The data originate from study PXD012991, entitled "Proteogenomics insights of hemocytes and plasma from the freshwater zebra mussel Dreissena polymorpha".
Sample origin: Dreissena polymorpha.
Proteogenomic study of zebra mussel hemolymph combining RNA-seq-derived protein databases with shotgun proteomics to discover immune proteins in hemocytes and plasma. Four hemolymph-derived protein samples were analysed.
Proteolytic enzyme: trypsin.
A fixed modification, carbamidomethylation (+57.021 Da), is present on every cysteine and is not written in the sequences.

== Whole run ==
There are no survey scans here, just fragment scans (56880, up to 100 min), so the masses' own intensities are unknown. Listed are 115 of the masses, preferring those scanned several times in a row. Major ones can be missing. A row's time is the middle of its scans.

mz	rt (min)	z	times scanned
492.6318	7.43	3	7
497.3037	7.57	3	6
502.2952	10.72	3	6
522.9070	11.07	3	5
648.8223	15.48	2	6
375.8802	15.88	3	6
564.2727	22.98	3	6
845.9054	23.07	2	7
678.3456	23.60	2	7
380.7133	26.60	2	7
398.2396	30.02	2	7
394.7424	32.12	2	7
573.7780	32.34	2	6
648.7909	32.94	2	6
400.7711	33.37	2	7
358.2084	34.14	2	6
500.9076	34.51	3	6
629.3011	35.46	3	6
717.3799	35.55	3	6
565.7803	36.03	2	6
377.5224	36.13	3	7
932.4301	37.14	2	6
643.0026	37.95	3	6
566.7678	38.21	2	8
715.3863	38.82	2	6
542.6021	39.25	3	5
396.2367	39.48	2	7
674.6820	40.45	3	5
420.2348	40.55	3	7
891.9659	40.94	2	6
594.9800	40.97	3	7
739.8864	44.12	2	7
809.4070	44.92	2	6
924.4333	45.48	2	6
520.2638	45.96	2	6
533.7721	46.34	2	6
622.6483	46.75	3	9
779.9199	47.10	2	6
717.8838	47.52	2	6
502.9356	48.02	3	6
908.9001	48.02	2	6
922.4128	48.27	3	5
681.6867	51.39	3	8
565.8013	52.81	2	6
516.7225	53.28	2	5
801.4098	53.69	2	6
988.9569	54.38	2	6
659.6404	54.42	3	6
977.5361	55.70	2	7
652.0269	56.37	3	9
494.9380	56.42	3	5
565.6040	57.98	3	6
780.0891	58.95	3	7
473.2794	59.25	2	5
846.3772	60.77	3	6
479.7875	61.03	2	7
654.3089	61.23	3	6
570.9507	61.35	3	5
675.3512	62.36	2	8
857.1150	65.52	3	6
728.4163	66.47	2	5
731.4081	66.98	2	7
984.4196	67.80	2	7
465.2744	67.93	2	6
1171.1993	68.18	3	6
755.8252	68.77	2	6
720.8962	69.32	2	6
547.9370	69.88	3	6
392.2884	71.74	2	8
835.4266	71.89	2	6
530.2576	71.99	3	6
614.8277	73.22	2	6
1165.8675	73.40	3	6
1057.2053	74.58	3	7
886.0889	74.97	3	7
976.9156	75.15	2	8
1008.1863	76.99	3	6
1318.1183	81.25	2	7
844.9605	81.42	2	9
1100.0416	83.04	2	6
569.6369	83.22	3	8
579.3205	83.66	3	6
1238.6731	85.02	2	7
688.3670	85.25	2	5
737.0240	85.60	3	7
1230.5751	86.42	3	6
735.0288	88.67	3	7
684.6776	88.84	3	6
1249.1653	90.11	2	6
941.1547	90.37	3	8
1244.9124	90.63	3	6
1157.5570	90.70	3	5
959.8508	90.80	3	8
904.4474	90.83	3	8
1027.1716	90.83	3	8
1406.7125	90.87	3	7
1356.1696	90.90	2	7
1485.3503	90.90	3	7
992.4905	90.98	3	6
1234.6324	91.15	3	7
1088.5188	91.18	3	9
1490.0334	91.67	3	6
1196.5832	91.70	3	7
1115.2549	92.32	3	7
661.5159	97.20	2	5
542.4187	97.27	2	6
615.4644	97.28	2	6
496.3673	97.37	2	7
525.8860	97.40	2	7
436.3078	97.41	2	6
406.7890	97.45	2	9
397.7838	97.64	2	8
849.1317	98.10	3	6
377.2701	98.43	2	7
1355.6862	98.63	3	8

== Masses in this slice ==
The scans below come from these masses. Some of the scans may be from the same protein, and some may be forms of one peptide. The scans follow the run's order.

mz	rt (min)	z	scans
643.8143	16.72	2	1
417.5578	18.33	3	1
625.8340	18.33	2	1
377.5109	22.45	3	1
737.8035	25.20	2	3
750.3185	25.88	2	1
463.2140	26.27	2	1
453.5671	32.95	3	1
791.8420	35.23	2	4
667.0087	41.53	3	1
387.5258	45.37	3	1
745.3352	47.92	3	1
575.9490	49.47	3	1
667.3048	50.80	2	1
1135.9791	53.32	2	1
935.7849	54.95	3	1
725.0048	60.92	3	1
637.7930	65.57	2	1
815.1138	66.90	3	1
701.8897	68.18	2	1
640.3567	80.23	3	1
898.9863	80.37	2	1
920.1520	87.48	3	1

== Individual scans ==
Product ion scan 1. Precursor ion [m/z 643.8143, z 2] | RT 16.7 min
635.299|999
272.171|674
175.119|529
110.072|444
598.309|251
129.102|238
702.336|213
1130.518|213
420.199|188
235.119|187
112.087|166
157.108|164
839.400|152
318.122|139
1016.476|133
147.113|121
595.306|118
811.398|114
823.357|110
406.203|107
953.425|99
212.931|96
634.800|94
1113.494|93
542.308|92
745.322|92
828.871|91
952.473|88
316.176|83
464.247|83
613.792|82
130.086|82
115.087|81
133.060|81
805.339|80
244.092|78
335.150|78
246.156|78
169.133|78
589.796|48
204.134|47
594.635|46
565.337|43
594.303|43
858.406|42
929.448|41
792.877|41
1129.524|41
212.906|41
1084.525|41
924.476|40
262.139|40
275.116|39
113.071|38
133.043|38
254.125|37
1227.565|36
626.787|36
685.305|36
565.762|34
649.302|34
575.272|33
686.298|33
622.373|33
Peptide candidates: {"RNSALCHICR": "almost certain"}
Peak annotations: 175.119 = y1, 335.150 = y2, 745.322 = y5, 858.406 = y6, 929.448 = y7, 1016.476 = y8, 1130.518 = y9, 565.762 = y9^2, 542.308 = b5, 702.336 = b6, 839.400 = b7, 420.199 = b7^2, 952.473 = b8, 157.108 = y1-H2O, 318.122 = y2-NH3, 1113.494 = y9-NH3, 254.125 = b2-NH3, 685.305 = b6-NH3, 811.398 = a7, 924.476 = a8, 634.800 = parent-H2O^2, 635.299 = parent-NH3^2, 110.072 = imm(H), 112.087 = imm(R-NH3), 133.043 = imm(C(cam))

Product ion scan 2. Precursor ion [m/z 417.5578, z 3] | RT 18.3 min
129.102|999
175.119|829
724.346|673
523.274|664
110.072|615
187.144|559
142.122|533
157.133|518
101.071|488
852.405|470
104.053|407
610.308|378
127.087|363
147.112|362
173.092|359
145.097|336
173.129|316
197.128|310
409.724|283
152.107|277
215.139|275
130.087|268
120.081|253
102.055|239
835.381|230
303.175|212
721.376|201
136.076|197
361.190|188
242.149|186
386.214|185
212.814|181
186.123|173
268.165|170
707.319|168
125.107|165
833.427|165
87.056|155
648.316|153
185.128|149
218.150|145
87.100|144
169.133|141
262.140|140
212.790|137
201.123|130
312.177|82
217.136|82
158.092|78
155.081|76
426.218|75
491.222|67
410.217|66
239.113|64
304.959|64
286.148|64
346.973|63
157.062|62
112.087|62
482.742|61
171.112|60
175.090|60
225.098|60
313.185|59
Peptide candidates: {"LTAIQNSPNHR": "almost certain"}
Peak annotations: 175.119 = y1, 312.177 = y2, 426.218 = y3, 523.274 = y4, 262.140 = y4^2, 610.308 = y5, 724.346 = y6, 852.405 = y7, 215.139 = b2, 158.092 = y1-NH3, 707.319 = y6-NH3, 835.381 = y7-NH3, 197.128 = b2-H2O, 268.165 = b3-H2O, 187.144 = a2, 313.185 = internal-AIQ, 87.056 = imm(N), 101.071 = imm(Q), 110.072 = imm(H), 112.087 = imm(R-NH3)

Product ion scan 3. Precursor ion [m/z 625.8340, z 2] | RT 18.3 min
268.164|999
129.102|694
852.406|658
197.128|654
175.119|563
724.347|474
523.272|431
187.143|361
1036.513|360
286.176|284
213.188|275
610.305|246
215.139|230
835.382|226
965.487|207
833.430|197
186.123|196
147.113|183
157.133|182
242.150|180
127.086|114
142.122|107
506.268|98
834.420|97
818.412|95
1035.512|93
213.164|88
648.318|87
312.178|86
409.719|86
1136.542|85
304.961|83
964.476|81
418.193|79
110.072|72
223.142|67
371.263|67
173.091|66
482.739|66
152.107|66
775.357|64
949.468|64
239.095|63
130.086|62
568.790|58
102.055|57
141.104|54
Same neutral mass as scan 2, in a different charge state and at about the same time. Shared peaks include that scan's b2, y1, y2, y4, y5, y6 and y7.
Peptide candidates: {"LTAIQNSPNHR": "almost certain"}
Peak annotations: 175.119 = y1, 312.178 = y2, 523.272 = y4, 610.305 = y5, 724.347 = y6, 852.406 = y7, 965.487 = y8, 215.139 = b2, 286.176 = b3, 835.382 = y7-NH3, 418.193 = y7-NH3^2, 197.128 = b2-H2O, 268.164 = b3-H2O, 187.143 = a2, 173.091 = internal-TA, 242.150 = internal-IQ, 110.072 = imm(H)

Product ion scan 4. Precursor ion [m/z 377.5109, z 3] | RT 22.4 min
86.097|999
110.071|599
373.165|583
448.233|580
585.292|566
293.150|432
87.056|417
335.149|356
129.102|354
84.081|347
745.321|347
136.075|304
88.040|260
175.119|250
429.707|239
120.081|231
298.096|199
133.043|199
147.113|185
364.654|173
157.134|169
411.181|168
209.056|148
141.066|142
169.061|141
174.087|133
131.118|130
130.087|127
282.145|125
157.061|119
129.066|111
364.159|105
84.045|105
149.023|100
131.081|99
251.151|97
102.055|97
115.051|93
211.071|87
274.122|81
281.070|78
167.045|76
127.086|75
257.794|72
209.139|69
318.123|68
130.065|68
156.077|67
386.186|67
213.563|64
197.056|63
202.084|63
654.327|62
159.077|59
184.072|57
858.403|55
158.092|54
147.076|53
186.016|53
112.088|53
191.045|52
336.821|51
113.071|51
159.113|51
Compared with scan 1, this peptide measures about 156.10 Da lighter. Shared peaks include that scan's y1, y2, y5 and y6.
Peptide candidates: {"NSALCHICR": "almost certain"}
Peak annotations: 175.119 = y1, 335.149 = y2, 448.233 = y3, 585.292 = y4, 293.150 = y4^2, 745.321 = y5, 373.165 = y5^2, 858.403 = y6, 429.707 = y6^2, 202.084 = b2, 158.092 = y1-NH3, 318.123 = y2-NH3, 364.654 = y5-NH3^2, 184.072 = b2-H2O, 87.056 = a1, 174.087 = a2, 131.081 = internal-SA-CO, 141.066 = internal-SA-H2O, 159.077 = internal-SA, 251.151 = internal-HI, 274.122 = internal-LC, 298.096 = internal-CH, 411.181 = internal-LCH, 86.097 = imm(L/I), 110.071 = imm(H), 112.088 = imm(R-NH3), 133.043 = imm(C(cam))

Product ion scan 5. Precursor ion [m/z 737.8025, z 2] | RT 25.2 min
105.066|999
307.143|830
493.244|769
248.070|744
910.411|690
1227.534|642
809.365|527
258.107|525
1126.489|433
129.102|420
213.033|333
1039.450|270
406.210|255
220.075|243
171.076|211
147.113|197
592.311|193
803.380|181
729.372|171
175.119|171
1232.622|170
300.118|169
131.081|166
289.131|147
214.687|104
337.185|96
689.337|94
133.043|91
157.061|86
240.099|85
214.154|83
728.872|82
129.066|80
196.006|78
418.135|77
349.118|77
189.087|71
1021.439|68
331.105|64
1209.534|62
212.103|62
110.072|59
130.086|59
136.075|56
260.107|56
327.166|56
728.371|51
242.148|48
Peptide candidates: {"SCTSETGCVSVCK": "almost certain"}
Peak annotations: 147.113 = y1, 307.143 = y2, 406.210 = y3, 493.244 = y4, 592.311 = y5, 809.365 = y7, 910.411 = y8, 1039.450 = y9, 1126.489 = y10, 1227.534 = y11, 248.070 = b2, 349.118 = b3, 129.102 = y1-H2O, 130.086 = y1-NH3, 289.131 = y2-H2O, 1021.439 = y9-H2O, 1209.534 = y11-H2O, 331.105 = b3-H2O, 418.135 = b4-H2O, 220.075 = a2, 171.076 = internal-TS-H2O, 189.087 = internal-TS, 260.107 = internal-CV, 133.043 = imm(C(cam))

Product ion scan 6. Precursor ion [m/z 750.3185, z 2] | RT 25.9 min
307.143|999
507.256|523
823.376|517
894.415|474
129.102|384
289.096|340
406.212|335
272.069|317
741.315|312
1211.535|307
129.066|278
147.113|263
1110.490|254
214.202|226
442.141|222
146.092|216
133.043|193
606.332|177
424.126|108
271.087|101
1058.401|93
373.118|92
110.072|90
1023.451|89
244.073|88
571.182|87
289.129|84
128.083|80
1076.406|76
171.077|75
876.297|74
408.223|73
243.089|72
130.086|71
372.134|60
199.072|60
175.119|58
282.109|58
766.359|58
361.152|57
Peptide candidates: {"QCTSEAGCVTVCK": "almost certain"}
Peak annotations: 147.113 = y1, 307.143 = y2, 406.212 = y3, 507.256 = y4, 606.332 = y5, 766.359 = y6, 823.376 = y7, 894.415 = y8, 1023.451 = y9, 1110.490 = y10, 1211.535 = y11, 289.096 = b2, 129.102 = y1-H2O, 130.086 = y1-NH3, 271.087 = b2-H2O, 272.069 = b2-NH3, 372.134 = b3-H2O, 373.118 = b3-NH3, 876.297 = b8-H2O, 1076.406 = b10-H2O, 741.315 = parent-H2O^2, 129.066 = internal-AG, 361.152 = internal-CVT, 133.043 = imm(C(cam))

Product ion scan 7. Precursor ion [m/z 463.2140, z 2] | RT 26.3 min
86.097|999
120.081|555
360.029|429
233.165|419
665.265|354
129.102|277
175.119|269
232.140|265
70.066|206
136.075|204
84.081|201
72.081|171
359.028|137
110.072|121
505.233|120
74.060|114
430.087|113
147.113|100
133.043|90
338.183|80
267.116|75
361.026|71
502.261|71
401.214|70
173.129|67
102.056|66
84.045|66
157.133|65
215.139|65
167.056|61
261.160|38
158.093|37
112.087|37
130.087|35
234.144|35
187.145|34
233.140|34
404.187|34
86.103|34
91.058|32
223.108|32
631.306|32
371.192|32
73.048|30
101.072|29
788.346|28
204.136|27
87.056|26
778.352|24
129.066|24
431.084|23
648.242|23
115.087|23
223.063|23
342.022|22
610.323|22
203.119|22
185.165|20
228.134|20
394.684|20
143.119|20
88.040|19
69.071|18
Peptide candidates: {"FICTGDGR": "almost certain"}
Peak annotations: 175.119 = y1, 232.140 = y2, 404.187 = y4, 505.233 = y5, 665.265 = y6, 778.352 = y7, 261.160 = b2, 158.093 = y1-NH3, 648.242 = y6-NH3, 233.165 = a2, 74.060 = imm(T), 86.097 = imm(L/I), 88.040 = imm(D), 112.087 = imm(R-NH3), 120.081 = imm(F), 133.043 = imm(C(cam))

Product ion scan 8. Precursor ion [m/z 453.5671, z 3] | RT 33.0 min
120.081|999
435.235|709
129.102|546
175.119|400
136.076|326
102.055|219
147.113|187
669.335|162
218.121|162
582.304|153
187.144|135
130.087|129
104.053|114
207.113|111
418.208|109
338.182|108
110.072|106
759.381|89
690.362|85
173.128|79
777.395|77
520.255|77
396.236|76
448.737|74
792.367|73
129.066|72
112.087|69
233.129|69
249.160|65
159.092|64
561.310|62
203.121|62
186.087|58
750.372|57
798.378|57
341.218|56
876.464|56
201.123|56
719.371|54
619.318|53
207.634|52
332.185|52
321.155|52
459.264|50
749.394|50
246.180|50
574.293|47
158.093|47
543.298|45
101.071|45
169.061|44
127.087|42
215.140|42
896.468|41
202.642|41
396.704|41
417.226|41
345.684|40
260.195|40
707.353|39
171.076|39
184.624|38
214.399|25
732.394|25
Peptide candidates: {"RKFEESFPYR": "almost certain"}
Peak annotations: 175.119 = y1, 338.182 = y2, 435.235 = y3, 218.121 = y3^2, 582.304 = y4, 669.335 = y5, 798.378 = y6, 561.310 = b4, 690.362 = b5, 345.684 = b5^2, 777.395 = b6, 158.093 = y1-NH3, 321.155 = y2-NH3, 417.226 = y3-H2O, 418.208 = y3-NH3, 207.634 = b3-H2O^2, 543.298 = b4-H2O, 759.381 = b6-H2O, 749.394 = a6, 102.055 = imm(E), 112.087 = imm(R-NH3), 120.081 = imm(F), 136.076 = imm(Y)

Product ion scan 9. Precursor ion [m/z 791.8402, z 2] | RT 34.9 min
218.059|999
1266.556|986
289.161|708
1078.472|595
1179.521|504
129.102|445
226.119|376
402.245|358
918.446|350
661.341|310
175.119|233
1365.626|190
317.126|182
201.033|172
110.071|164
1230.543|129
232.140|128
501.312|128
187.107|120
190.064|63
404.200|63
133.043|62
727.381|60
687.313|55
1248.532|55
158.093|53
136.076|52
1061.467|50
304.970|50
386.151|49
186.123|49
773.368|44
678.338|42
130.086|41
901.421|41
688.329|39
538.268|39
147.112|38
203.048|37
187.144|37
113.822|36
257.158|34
Peptide candidates: {"GCVSTCQECVIGGR": "almost certain"}
Peak annotations: 175.119 = y1, 232.140 = y2, 289.161 = y3, 402.245 = y4, 501.312 = y5, 661.341 = y6, 918.446 = y8, 1078.472 = y9, 1179.521 = y10, 1266.556 = y11, 1365.626 = y12, 218.059 = b2, 317.126 = b3, 158.093 = y1-NH3, 773.368 = y7-NH3, 901.421 = y8-NH3, 1248.532 = y11-H2O, 386.151 = b4-H2O, 190.064 = a2, 187.107 = internal-VS, 133.043 = imm(C(cam))

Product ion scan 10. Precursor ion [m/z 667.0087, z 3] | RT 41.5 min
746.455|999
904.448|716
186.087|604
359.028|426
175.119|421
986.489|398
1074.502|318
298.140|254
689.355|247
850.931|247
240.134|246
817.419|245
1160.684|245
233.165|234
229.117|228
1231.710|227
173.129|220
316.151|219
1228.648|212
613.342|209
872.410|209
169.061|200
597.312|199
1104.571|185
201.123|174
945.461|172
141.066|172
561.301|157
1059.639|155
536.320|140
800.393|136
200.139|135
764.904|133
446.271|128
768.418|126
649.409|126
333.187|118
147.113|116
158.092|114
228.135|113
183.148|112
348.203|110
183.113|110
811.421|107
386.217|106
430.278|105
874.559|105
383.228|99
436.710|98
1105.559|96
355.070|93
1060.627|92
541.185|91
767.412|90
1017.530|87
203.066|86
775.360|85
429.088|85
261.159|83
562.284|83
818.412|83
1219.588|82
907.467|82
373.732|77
Peptide candidates: {"ANIGDCHATGQKPLTFIR": "almost certain"}
Peak annotations: 175.119 = y1, 536.320 = y4, 649.409 = y5, 746.455 = y6, 373.732 = y6^2, 874.559 = y7, 1059.639 = y9, 1160.684 = y10, 1231.710 = y11, 764.904 = y13^2, 850.931 = y15^2, 907.467 = y16^2, 186.087 = b2, 169.061 = b2-NH3, 904.448 = b17-NH3^2, 158.092 = a2

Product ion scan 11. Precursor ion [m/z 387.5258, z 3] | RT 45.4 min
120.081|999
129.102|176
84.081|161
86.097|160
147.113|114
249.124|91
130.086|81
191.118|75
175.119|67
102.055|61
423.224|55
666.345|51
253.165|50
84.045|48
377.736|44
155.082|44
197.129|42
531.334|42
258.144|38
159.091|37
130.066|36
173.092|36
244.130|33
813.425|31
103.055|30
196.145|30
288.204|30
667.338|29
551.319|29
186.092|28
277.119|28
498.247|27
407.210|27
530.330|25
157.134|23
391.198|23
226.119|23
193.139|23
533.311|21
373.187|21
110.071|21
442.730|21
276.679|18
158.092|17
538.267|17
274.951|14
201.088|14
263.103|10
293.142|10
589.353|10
Peptide candidates: {"FEAFDKFEK": "almost certain"}
Peak annotations: 147.113 = y1, 423.224 = y3, 551.319 = y4, 666.345 = y5, 407.210 = y6^2, 442.730 = y7^2, 277.119 = b2, 129.102 = y1-H2O, 130.086 = y1-NH3, 258.144 = y2-H2O, 130.066 = y2-NH3^2, 533.311 = y4-H2O, 498.247 = y8-H2O^2, 249.124 = a2, 173.092 = internal-EA-CO, 201.088 = internal-EA, 244.130 = internal-DK, 263.103 = internal-FD, 391.198 = internal-FDK, 538.267 = internal-FDKF, 84.045 = imm(E-H2O), 84.081 = imm(K-NH3), 102.055 = imm(E), 120.081 = imm(F)

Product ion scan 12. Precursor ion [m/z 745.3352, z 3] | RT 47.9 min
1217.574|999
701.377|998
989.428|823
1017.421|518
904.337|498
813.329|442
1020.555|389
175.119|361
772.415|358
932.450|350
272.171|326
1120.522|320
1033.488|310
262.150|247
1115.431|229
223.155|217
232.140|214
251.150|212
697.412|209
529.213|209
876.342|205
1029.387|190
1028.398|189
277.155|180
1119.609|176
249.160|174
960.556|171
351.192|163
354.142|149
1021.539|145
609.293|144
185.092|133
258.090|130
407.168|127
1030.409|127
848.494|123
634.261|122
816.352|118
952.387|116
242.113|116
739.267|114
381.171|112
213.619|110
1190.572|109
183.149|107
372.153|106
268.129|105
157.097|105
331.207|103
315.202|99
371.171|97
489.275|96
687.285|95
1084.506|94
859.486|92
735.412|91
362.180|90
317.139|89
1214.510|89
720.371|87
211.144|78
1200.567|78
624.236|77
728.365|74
Peptide candidates: {"CRPDGTGCLPSTCAPCLVGR": "almost certain"}
Peak annotations: 175.119 = y1, 232.140 = y2, 331.207 = y3, 701.377 = y6, 351.192 = y6^2, 772.415 = y7, 932.450 = y8, 1033.488 = y9, 1120.522 = y10, 1217.574 = y11, 609.293 = y11^2, 317.139 = b2, 529.213 = b4, 687.285 = b6, 904.337 = b8, 1017.421 = b9, 952.387 = b17^2, 876.342 = a8, 989.428 = a9, 157.097 = internal-VG, 183.149 = internal-LP-CO, 185.092 = internal-PS, 211.144 = internal-LP, 258.090 = internal-PC, 371.171 = internal-CLP

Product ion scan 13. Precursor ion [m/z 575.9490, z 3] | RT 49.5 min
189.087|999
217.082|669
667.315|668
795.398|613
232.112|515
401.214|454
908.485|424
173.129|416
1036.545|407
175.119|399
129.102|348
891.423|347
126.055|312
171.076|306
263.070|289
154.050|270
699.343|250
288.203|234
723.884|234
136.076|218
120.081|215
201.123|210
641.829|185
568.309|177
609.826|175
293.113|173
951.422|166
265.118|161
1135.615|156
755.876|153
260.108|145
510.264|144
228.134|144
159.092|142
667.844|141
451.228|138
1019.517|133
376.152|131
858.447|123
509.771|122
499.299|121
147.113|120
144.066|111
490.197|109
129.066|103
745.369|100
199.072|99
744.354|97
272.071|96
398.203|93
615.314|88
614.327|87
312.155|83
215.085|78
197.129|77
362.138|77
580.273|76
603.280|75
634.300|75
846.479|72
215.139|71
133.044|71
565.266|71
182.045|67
Peptide candidates: {"ECVTSLRPFADGVM(ox)K": "about even"}
Peak annotations: 147.113 = y1, 565.266 = y5, 490.197 = b4, 667.315 = b12^2, 129.102 = y1-H2O, 272.071 = b2-H2O, 120.081 = imm(F), 133.044 = imm(C(cam))
Probable second peptide in the scan: SEIDM(ox)VQIKSEFER/3 at m/z 576.28, with 175.119 = y1, 217.082 = b2, 451.228 = y3, 580.273 = y4, 795.398 = y6, 908.485 = y7, 1036.545 = y8, 1135.615 = y9

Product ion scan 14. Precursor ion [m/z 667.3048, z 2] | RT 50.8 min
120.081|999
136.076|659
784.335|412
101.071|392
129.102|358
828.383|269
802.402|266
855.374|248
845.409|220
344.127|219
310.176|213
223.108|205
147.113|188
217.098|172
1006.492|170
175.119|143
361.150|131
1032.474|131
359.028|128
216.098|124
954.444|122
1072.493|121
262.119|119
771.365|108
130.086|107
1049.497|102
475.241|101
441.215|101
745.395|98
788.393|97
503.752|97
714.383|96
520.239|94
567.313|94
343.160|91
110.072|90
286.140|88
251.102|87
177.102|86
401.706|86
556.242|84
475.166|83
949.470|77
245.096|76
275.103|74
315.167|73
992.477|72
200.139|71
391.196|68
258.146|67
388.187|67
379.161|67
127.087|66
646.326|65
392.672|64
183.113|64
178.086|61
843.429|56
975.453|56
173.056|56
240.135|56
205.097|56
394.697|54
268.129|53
Peptide candidates: {"FNGGDEFGTVYK": "highly likely"}
Peak annotations: 147.113 = y1, 310.176 = y2, 567.313 = y5, 714.383 = y6, 843.429 = y7, 1072.493 = y10, 262.119 = b2, 129.102 = y1-H2O, 130.086 = y1-NH3, 240.135 = internal-GTV-H2O, 258.146 = internal-GTV, 120.081 = imm(F), 136.076 = imm(Y)
Probable second peptide in the scan: YSQVAPMDMYK/2 at m/z 666.80, with 251.102 = b2, 379.161 = b3, 441.215 = y3, 556.242 = y4, 784.335 = y6, 855.374 = y7, 954.444 = y8

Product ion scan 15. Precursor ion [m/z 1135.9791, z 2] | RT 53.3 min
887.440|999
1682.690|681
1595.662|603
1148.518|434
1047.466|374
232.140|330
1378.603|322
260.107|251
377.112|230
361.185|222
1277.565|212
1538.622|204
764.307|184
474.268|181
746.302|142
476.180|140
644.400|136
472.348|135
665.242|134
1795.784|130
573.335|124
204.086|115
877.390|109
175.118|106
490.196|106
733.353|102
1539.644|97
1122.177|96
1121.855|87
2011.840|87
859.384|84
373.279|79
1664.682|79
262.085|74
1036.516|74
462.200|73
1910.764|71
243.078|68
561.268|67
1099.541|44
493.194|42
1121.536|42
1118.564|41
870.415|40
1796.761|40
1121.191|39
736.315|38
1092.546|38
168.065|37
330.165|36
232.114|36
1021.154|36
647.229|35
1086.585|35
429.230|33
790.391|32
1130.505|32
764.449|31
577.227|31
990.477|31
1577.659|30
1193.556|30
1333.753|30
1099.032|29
Peptide candidates: {"VCTDLSGCTETCPGCVIEGR": "almost certain"}
Peak annotations: 175.118 = y1, 232.140 = y2, 361.185 = y3, 474.268 = y4, 573.335 = y5, 733.353 = y6, 790.391 = y7, 887.440 = y8, 1047.466 = y9, 1148.518 = y10, 1277.565 = y11, 1378.603 = y12, 1595.662 = y14, 1682.690 = y15, 1795.784 = y16, 2011.840 = y18, 260.107 = b2, 476.180 = b4, 1910.764 = b17, 870.415 = y8-NH3, 1130.505 = y10-H2O, 1577.659 = y14-H2O, 1664.682 = y15-H2O, 232.114 = a2, 262.085 = internal-CT, 330.165 = internal-TDL, 377.112 = internal-CTD, 490.196 = internal-CTDL

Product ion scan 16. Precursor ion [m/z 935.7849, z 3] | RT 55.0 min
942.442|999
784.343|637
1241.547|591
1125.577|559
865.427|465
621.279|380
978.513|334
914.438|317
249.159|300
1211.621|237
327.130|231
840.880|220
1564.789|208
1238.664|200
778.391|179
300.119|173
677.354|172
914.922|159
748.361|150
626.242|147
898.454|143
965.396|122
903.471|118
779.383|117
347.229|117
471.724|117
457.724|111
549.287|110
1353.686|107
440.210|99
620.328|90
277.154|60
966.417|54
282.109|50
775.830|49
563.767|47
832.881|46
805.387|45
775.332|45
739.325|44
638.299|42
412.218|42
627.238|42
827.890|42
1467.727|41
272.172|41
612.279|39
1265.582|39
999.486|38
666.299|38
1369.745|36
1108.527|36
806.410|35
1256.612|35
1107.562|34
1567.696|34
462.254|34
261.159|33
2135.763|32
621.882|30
Peptide candidates: {"YIAERDGHPSDPNDIFLSTGASDSIK": "almost certain"}
Peak annotations: 347.229 = y3, 462.254 = y4, 549.287 = y5, 620.328 = y6, 677.354 = y7, 778.391 = y8, 865.427 = y9, 978.513 = y10, 1125.577 = y11, 1238.664 = y12, 1353.686 = y13, 1467.727 = y14, 1564.789 = y15, 277.154 = b2, 748.361 = b6, 805.387 = b7, 942.442 = b8, 471.724 = b8^2, 563.767 = b10^2, 1241.547 = b11, 621.279 = b11^2, 1567.696 = b14, 784.343 = b14^2, 840.880 = b15^2, 1107.562 = y11-H2O, 1108.527 = b10-H2O, 612.279 = b11-H2O^2, 775.332 = b14-H2O^2, 775.830 = b14-NH3^2, 249.159 = a2, 261.159 = internal-IF, 282.109 = internal-PSD-H2O, 300.119 = internal-PSD, 327.130 = internal-DPN, 440.210 = internal-PNDI, 626.242 = internal-PSDPND

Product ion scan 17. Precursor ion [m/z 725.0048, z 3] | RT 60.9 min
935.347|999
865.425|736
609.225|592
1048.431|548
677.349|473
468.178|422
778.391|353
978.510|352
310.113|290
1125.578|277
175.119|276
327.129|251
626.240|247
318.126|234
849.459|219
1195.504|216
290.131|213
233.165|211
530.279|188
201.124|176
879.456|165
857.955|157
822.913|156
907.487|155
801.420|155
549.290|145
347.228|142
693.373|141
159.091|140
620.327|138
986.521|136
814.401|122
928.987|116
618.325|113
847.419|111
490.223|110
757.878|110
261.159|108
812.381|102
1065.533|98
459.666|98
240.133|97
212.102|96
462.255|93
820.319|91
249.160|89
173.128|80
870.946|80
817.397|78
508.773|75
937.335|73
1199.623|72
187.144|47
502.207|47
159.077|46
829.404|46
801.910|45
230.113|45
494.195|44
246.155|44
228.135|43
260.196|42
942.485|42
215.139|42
Compared with scan 16, the neutral mass is about 632.34 Da lighter. Recurring here: scan 16's y4, y5, y6, y7, y8, y9, y10 and y11. Shifted by that mass, divided by the ion's charge: that scan's b14 to 935.347 (b9 here), b14^2 to 468.178 (b9^2 here).
Peptide candidates: {"DGHPSDPNDIFLSTGASDSIK": "almost certain"}
Peak annotations: 260.196 = y2, 347.228 = y3, 462.255 = y4, 549.290 = y5, 620.327 = y6, 677.349 = y7, 778.391 = y8, 865.425 = y9, 978.510 = y10, 1125.578 = y11, 310.113 = b3, 494.195 = b5, 609.225 = b6, 820.319 = b8, 935.347 = b9, 468.178 = b9^2, 1048.431 = b10, 1195.504 = b11, 847.419 = y9-H2O, 459.666 = b9-NH3^2, 159.077 = internal-TG, 173.128 = internal-LS-CO, 201.124 = internal-LS, 212.102 = internal-PN, 230.113 = internal-TGA, 233.165 = internal-IF-CO, 261.159 = internal-IF, 327.129 = internal-DPN, 626.240 = internal-PSDPND

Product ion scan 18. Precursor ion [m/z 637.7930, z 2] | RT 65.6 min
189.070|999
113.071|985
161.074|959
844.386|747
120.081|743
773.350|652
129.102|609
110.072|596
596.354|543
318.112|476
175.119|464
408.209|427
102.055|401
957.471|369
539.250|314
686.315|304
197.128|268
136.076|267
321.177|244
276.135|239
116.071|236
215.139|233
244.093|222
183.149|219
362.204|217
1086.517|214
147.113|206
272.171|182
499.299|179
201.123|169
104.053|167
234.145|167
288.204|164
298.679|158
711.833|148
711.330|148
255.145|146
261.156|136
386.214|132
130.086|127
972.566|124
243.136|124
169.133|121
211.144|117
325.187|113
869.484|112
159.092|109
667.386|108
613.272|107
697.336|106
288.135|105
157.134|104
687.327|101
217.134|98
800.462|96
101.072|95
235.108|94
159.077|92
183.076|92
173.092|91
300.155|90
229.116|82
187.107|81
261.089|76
Peptide candidates: {"GMELASFMSSSK": "almost certain"}
Peak annotations: 147.113 = y1, 234.145 = y2, 321.177 = y3, 408.209 = y4, 539.250 = y5, 686.315 = y6, 773.350 = y7, 844.386 = y8, 957.471 = y9, 1086.517 = y10, 189.070 = b2, 318.112 = b3, 129.102 = y1-H2O, 130.086 = y1-NH3, 161.074 = a2, 159.077 = internal-AS, 215.139 = internal-EL-CO, 235.108 = internal-SF, 243.136 = internal-EL, 261.089 = internal-ME, 102.055 = imm(E), 104.053 = imm(M), 120.081 = imm(F)

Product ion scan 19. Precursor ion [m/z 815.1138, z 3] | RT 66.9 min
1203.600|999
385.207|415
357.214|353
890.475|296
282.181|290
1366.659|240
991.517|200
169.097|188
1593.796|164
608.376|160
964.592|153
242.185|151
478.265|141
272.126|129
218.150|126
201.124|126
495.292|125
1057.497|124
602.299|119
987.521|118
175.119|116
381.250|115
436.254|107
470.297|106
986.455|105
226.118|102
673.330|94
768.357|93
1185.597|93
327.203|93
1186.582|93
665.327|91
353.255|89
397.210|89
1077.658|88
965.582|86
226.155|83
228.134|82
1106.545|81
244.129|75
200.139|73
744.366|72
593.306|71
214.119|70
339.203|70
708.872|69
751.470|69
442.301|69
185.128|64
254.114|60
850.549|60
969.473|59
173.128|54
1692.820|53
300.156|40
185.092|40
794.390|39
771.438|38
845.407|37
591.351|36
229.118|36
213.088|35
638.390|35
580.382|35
Peptide candidates: {"IKDLPALVNLYPDTPKNDAFAK": "almost certain"}
Peak annotations: 218.150 = y2, 436.254 = y4, 665.327 = y6, 397.210 = y7^2, 890.475 = y8, 991.517 = y9, 1106.545 = y10, 1203.600 = y11, 602.299 = y11^2, 1366.659 = y12, 1593.796 = y14, 987.521 = y18^2, 242.185 = b2, 357.214 = b3, 470.297 = b4, 638.390 = b6, 751.470 = b7, 850.549 = b8, 964.592 = b9, 1077.658 = b10, 200.139 = y2-H2O, 201.124 = y2-NH3, 1185.597 = y11-H2O, 1186.582 = y11-NH3, 593.306 = y11-H2O^2, 339.203 = b3-H2O, 442.301 = a4, 169.097 = internal-PA, 185.092 = internal-PD-CO, 185.128 = internal-AL, 213.088 = internal-PD, 214.119 = internal-VN, 226.155 = internal-PK, 228.134 = internal-NL, 229.118 = internal-DL, 244.129 = internal-KD, 282.181 = internal-LPA, 327.203 = internal-LVN, 381.250 = internal-PALV, 495.292 = internal-PALVN, 608.376 = internal-PALVNL, 673.330 = internal-PKNDAF

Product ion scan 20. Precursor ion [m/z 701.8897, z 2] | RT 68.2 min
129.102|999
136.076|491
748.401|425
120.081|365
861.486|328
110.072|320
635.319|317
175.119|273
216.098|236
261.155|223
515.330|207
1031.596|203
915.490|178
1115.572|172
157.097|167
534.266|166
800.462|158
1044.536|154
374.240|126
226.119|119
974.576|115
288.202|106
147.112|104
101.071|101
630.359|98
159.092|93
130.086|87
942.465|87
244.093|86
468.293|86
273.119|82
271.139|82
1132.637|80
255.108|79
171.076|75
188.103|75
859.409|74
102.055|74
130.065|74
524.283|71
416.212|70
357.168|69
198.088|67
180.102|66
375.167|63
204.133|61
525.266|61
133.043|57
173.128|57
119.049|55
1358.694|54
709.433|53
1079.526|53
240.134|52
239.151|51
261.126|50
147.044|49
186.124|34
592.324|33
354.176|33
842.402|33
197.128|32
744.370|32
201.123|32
Peptide candidates: {"GVNTGLILTCIGGK": "almost certain"}
Peak annotations: 147.112 = y1, 204.133 = y2, 261.155 = y3, 374.240 = y4, 534.266 = y5, 635.319 = y6, 748.401 = y7, 861.486 = y8, 974.576 = y9, 1031.596 = y10, 1132.637 = y11, 157.097 = b2, 271.139 = b3, 130.086 = y1-NH3, 186.124 = y2-H2O, 354.176 = b4-H2O, 524.283 = b6-H2O, 525.266 = b6-NH3, 129.102 = a2, 188.103 = internal-NT-CO, 198.088 = internal-NT-H2O, 216.098 = internal-NT, 255.108 = internal-NTG-H2O, 273.119 = internal-NTG, 375.167 = internal-LTC, 133.043 = imm(C(cam))

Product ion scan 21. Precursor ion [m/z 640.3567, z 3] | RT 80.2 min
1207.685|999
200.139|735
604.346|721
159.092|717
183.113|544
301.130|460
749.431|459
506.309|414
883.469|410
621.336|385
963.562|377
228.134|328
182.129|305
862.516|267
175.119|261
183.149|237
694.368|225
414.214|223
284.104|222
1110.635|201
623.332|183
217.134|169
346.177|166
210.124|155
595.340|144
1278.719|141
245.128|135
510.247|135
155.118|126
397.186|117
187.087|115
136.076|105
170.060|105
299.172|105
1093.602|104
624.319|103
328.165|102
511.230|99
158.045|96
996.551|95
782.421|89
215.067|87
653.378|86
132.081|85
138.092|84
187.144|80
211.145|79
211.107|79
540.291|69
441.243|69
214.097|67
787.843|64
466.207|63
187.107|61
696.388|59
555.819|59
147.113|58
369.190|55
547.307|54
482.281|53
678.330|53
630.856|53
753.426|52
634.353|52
Peptide candidates: {"QVWNLAPFTIKDFAIR": "almost certain"}
Peak annotations: 175.119 = y1, 506.309 = y4, 621.336 = y5, 749.431 = y6, 862.516 = y7, 963.562 = y8, 482.281 = y8^2, 1110.635 = y9, 555.819 = y9^2, 1207.685 = y10, 604.346 = y10^2, 1278.719 = y11, 753.426 = y13^2, 228.134 = b2, 414.214 = b3, 1093.602 = y9-NH3, 547.307 = y9-NH3^2, 595.340 = y10-H2O^2, 630.856 = y11-H2O^2, 210.124 = b2-H2O, 211.107 = b2-NH3, 397.186 = b3-NH3, 510.247 = b4-H2O, 511.230 = b4-NH3, 623.332 = b5-H2O, 624.319 = b5-NH3, 694.368 = b6-H2O, 200.139 = a2, 634.353 = parent-H2O^3, 217.134 = internal-PF-CO, 245.128 = internal-PF, 299.172 = internal-NLA, 301.130 = internal-WN, 328.165 = internal-PFT-H2O, 346.177 = internal-PFT, 159.092 = imm(W)

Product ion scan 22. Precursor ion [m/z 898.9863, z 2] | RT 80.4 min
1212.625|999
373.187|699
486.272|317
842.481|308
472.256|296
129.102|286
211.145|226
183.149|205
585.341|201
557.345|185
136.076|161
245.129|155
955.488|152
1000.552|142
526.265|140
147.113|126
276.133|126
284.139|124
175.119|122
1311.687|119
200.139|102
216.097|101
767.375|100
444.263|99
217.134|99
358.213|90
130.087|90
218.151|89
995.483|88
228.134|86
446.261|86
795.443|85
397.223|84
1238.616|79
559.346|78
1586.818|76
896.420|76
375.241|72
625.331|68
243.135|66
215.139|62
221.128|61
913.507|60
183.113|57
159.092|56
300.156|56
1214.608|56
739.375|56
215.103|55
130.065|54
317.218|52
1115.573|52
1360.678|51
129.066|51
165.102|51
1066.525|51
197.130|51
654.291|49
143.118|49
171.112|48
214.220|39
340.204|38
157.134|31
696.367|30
Peptide candidates: {"IPFQVPDSAPWIEVAK": "almost certain"}
Peak annotations: 147.113 = y1, 218.151 = y2, 317.218 = y3, 446.261 = y4, 559.346 = y5, 842.481 = y7, 913.507 = y8, 1000.552 = y9, 1115.573 = y10, 1212.625 = y11, 1311.687 = y12, 1586.818 = y14, 211.145 = b2, 358.213 = b3, 486.272 = b4, 585.341 = b5, 955.488 = b9, 1238.616 = b11, 129.102 = y1-H2O, 130.087 = y1-NH3, 200.139 = y2-H2O, 340.204 = b3-H2O, 183.149 = a2, 557.345 = a5, 143.118 = internal-VA-CO, 171.112 = internal-VA, 197.130 = internal-VP, 215.139 = internal-IE-CO, 217.134 = internal-PF-CO, 228.134 = internal-QV, 243.135 = internal-IE, 245.129 = internal-PF, 276.133 = internal-FQ, 284.139 = internal-PW, 300.156 = internal-EVA, 373.187 = internal-PFQ, 397.223 = internal-PWI, 472.256 = internal-PFQV, 526.265 = internal-PWIE, 625.331 = internal-PWIEV, 654.291 = internal-PDSAPW, 696.367 = internal-PWIEVA, 159.092 = imm(W)

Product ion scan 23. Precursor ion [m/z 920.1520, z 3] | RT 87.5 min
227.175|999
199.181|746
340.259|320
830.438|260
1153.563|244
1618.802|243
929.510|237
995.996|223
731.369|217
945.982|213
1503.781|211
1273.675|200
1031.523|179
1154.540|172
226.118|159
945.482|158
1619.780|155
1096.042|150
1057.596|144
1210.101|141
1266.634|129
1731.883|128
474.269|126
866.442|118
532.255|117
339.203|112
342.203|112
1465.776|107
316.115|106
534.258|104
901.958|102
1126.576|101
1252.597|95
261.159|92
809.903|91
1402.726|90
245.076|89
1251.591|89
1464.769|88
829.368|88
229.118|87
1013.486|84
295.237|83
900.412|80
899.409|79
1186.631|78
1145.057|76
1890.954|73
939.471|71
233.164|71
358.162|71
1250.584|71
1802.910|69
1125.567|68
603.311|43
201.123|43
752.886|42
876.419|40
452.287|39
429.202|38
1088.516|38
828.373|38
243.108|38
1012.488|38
Peptide candidates: {"ILLLDEATSALDTESEKVVQEALDR": "almost certain"}
Peak annotations: 474.269 = y4, 603.311 = y5, 731.369 = y6, 830.438 = y7, 929.510 = y8, 1057.596 = y9, 1186.631 = y10, 1273.675 = y11, 1402.726 = y12, 1503.781 = y13, 1618.802 = y14, 809.903 = y14^2, 1731.883 = y15, 866.442 = y15^2, 1802.910 = y16, 901.958 = y16^2, 945.482 = y17^2, 995.996 = y18^2, 1031.523 = y19^2, 1096.042 = y20^2, 1153.563 = y21^2, 1210.101 = y22^2, 1266.634 = y23^2, 227.175 = b2, 340.259 = b3, 1145.057 = y21-NH3^2, 199.181 = a2, 201.123 = internal-LD-CO, 229.118 = internal-LD, 245.076 = internal-DE, 316.115 = internal-DEA, 342.203 = internal-LLD, 358.162 = internal-LDE, 429.202 = internal-LDEA, 945.982 = y17^2+i

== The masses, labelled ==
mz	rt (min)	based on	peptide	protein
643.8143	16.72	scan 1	RNSALCHICR	Saposin B-type domain-containing protein (A0A9D4M8H1)
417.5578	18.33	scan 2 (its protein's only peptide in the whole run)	LTAIQNSPNHR	Uncharacterized protein (A0A9D4GPP2) (rests on one peptide)
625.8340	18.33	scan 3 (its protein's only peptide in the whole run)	LTAIQNSPNHR	Uncharacterized protein (A0A9D4GPP2) (rests on one peptide)
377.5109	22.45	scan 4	NSALCHICR	Saposin B-type domain-containing protein (A0A9D4M8H1)
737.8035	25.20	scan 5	SCTSETGCVSVCK	Uncharacterized protein (A0A9D4RH80)
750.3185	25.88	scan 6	QCTSEAGCVTVCK	Uncharacterized protein (A0A9D4RH80)
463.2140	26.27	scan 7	FICTGDGR	Uncharacterized protein (A0A9D4RH80)
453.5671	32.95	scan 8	RKFEESFPYR	Uncharacterized protein (A0A9D4RH80)
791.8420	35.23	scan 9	GCVSTCQECVIGGR	Uncharacterized protein (A0A9D4RH80)
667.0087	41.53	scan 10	ANIGDCHATGQKPLTFIR	alanine transaminase (A0A9D4R0U8)
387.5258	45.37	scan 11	FEAFDKFEK	Uncharacterized protein (A0A9D4RH80)
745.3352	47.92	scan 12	CRPDGTGCLPSTCAPCLVGR	Uncharacterized protein (A0A9D4RH80)
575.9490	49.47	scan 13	ECVTSLRPFADGVM(ox)K (only a guess)	Saposin B-type domain-containing protein (A0A9D4M8H1), if the peptide is right
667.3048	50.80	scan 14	FNGGDEFGTVYK	Uncharacterized protein (A0A9D4RH80)
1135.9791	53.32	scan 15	VCTDLSGCTETCPGCVIEGR	Uncharacterized protein (A0A9D4RH80)
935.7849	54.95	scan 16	YIAERDGHPSDPNDIFLSTGASDSIK	alanine transaminase (A0A9D4R0U8)
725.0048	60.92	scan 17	DGHPSDPNDIFLSTGASDSIK	alanine transaminase (A0A9D4R0U8)
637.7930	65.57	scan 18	GMELASFMSSSK	alanine transaminase (A0A9D4R0U8)
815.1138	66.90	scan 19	IKDLPALVNLYPDTPKNDAFAK	SH2 domain-containing protein (A0A9D3YT53)
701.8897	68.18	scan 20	GVNTGLILTCIGGK	Uncharacterized protein (A0A9D4RH80)
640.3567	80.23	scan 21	QVWNLAPFTIKDFAIR	SH2 domain-containing protein (A0A9D3YT53)
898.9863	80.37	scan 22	IPFQVPDSAPWIEVAK	SH2 domain-containing protein (A0A9D3YT53)
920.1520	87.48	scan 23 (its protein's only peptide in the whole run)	ILLLDEATSALDTESEKVVQEALDR	p-glycoprotein (A0A9D4HA43) (rests on one peptide)

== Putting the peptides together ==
- Scans 1 and 4: 2 peptides of Saposin B-type domain-containing protein (DPMN_034941, A0A9D4M8H1). These scans cover residues 76-85 of its 249 residues. Scan 13 may belong here too.
- Scans 5, 6, 7, 8, 9, 11, 12, 14, 15 and 20: 10 peptides of Uncharacterized protein (DPMN_031324, A0A9D4RH80). These scans cover residues 159-170, 255-274, 664-677, 868-877, 1163-1171, 1337-1357, 1406-1419, 1454-1466 and 1944-1963 of its 3067 residues.
- Scans 10, 16, 17 and 18: 4 peptides of alanine transaminase (DPMN_092291, A0A9D4R0U8). These scans cover residues 77-94, 151-176 and 314-325 of its 507 residues.
- Scans 19, 21 and 22: 3 peptides of SH2 domain-containing protein (DPMN_079460, A0A9D3YT53). These scans cover residues 219-234, 365-380 and 386-407 of its 523 residues.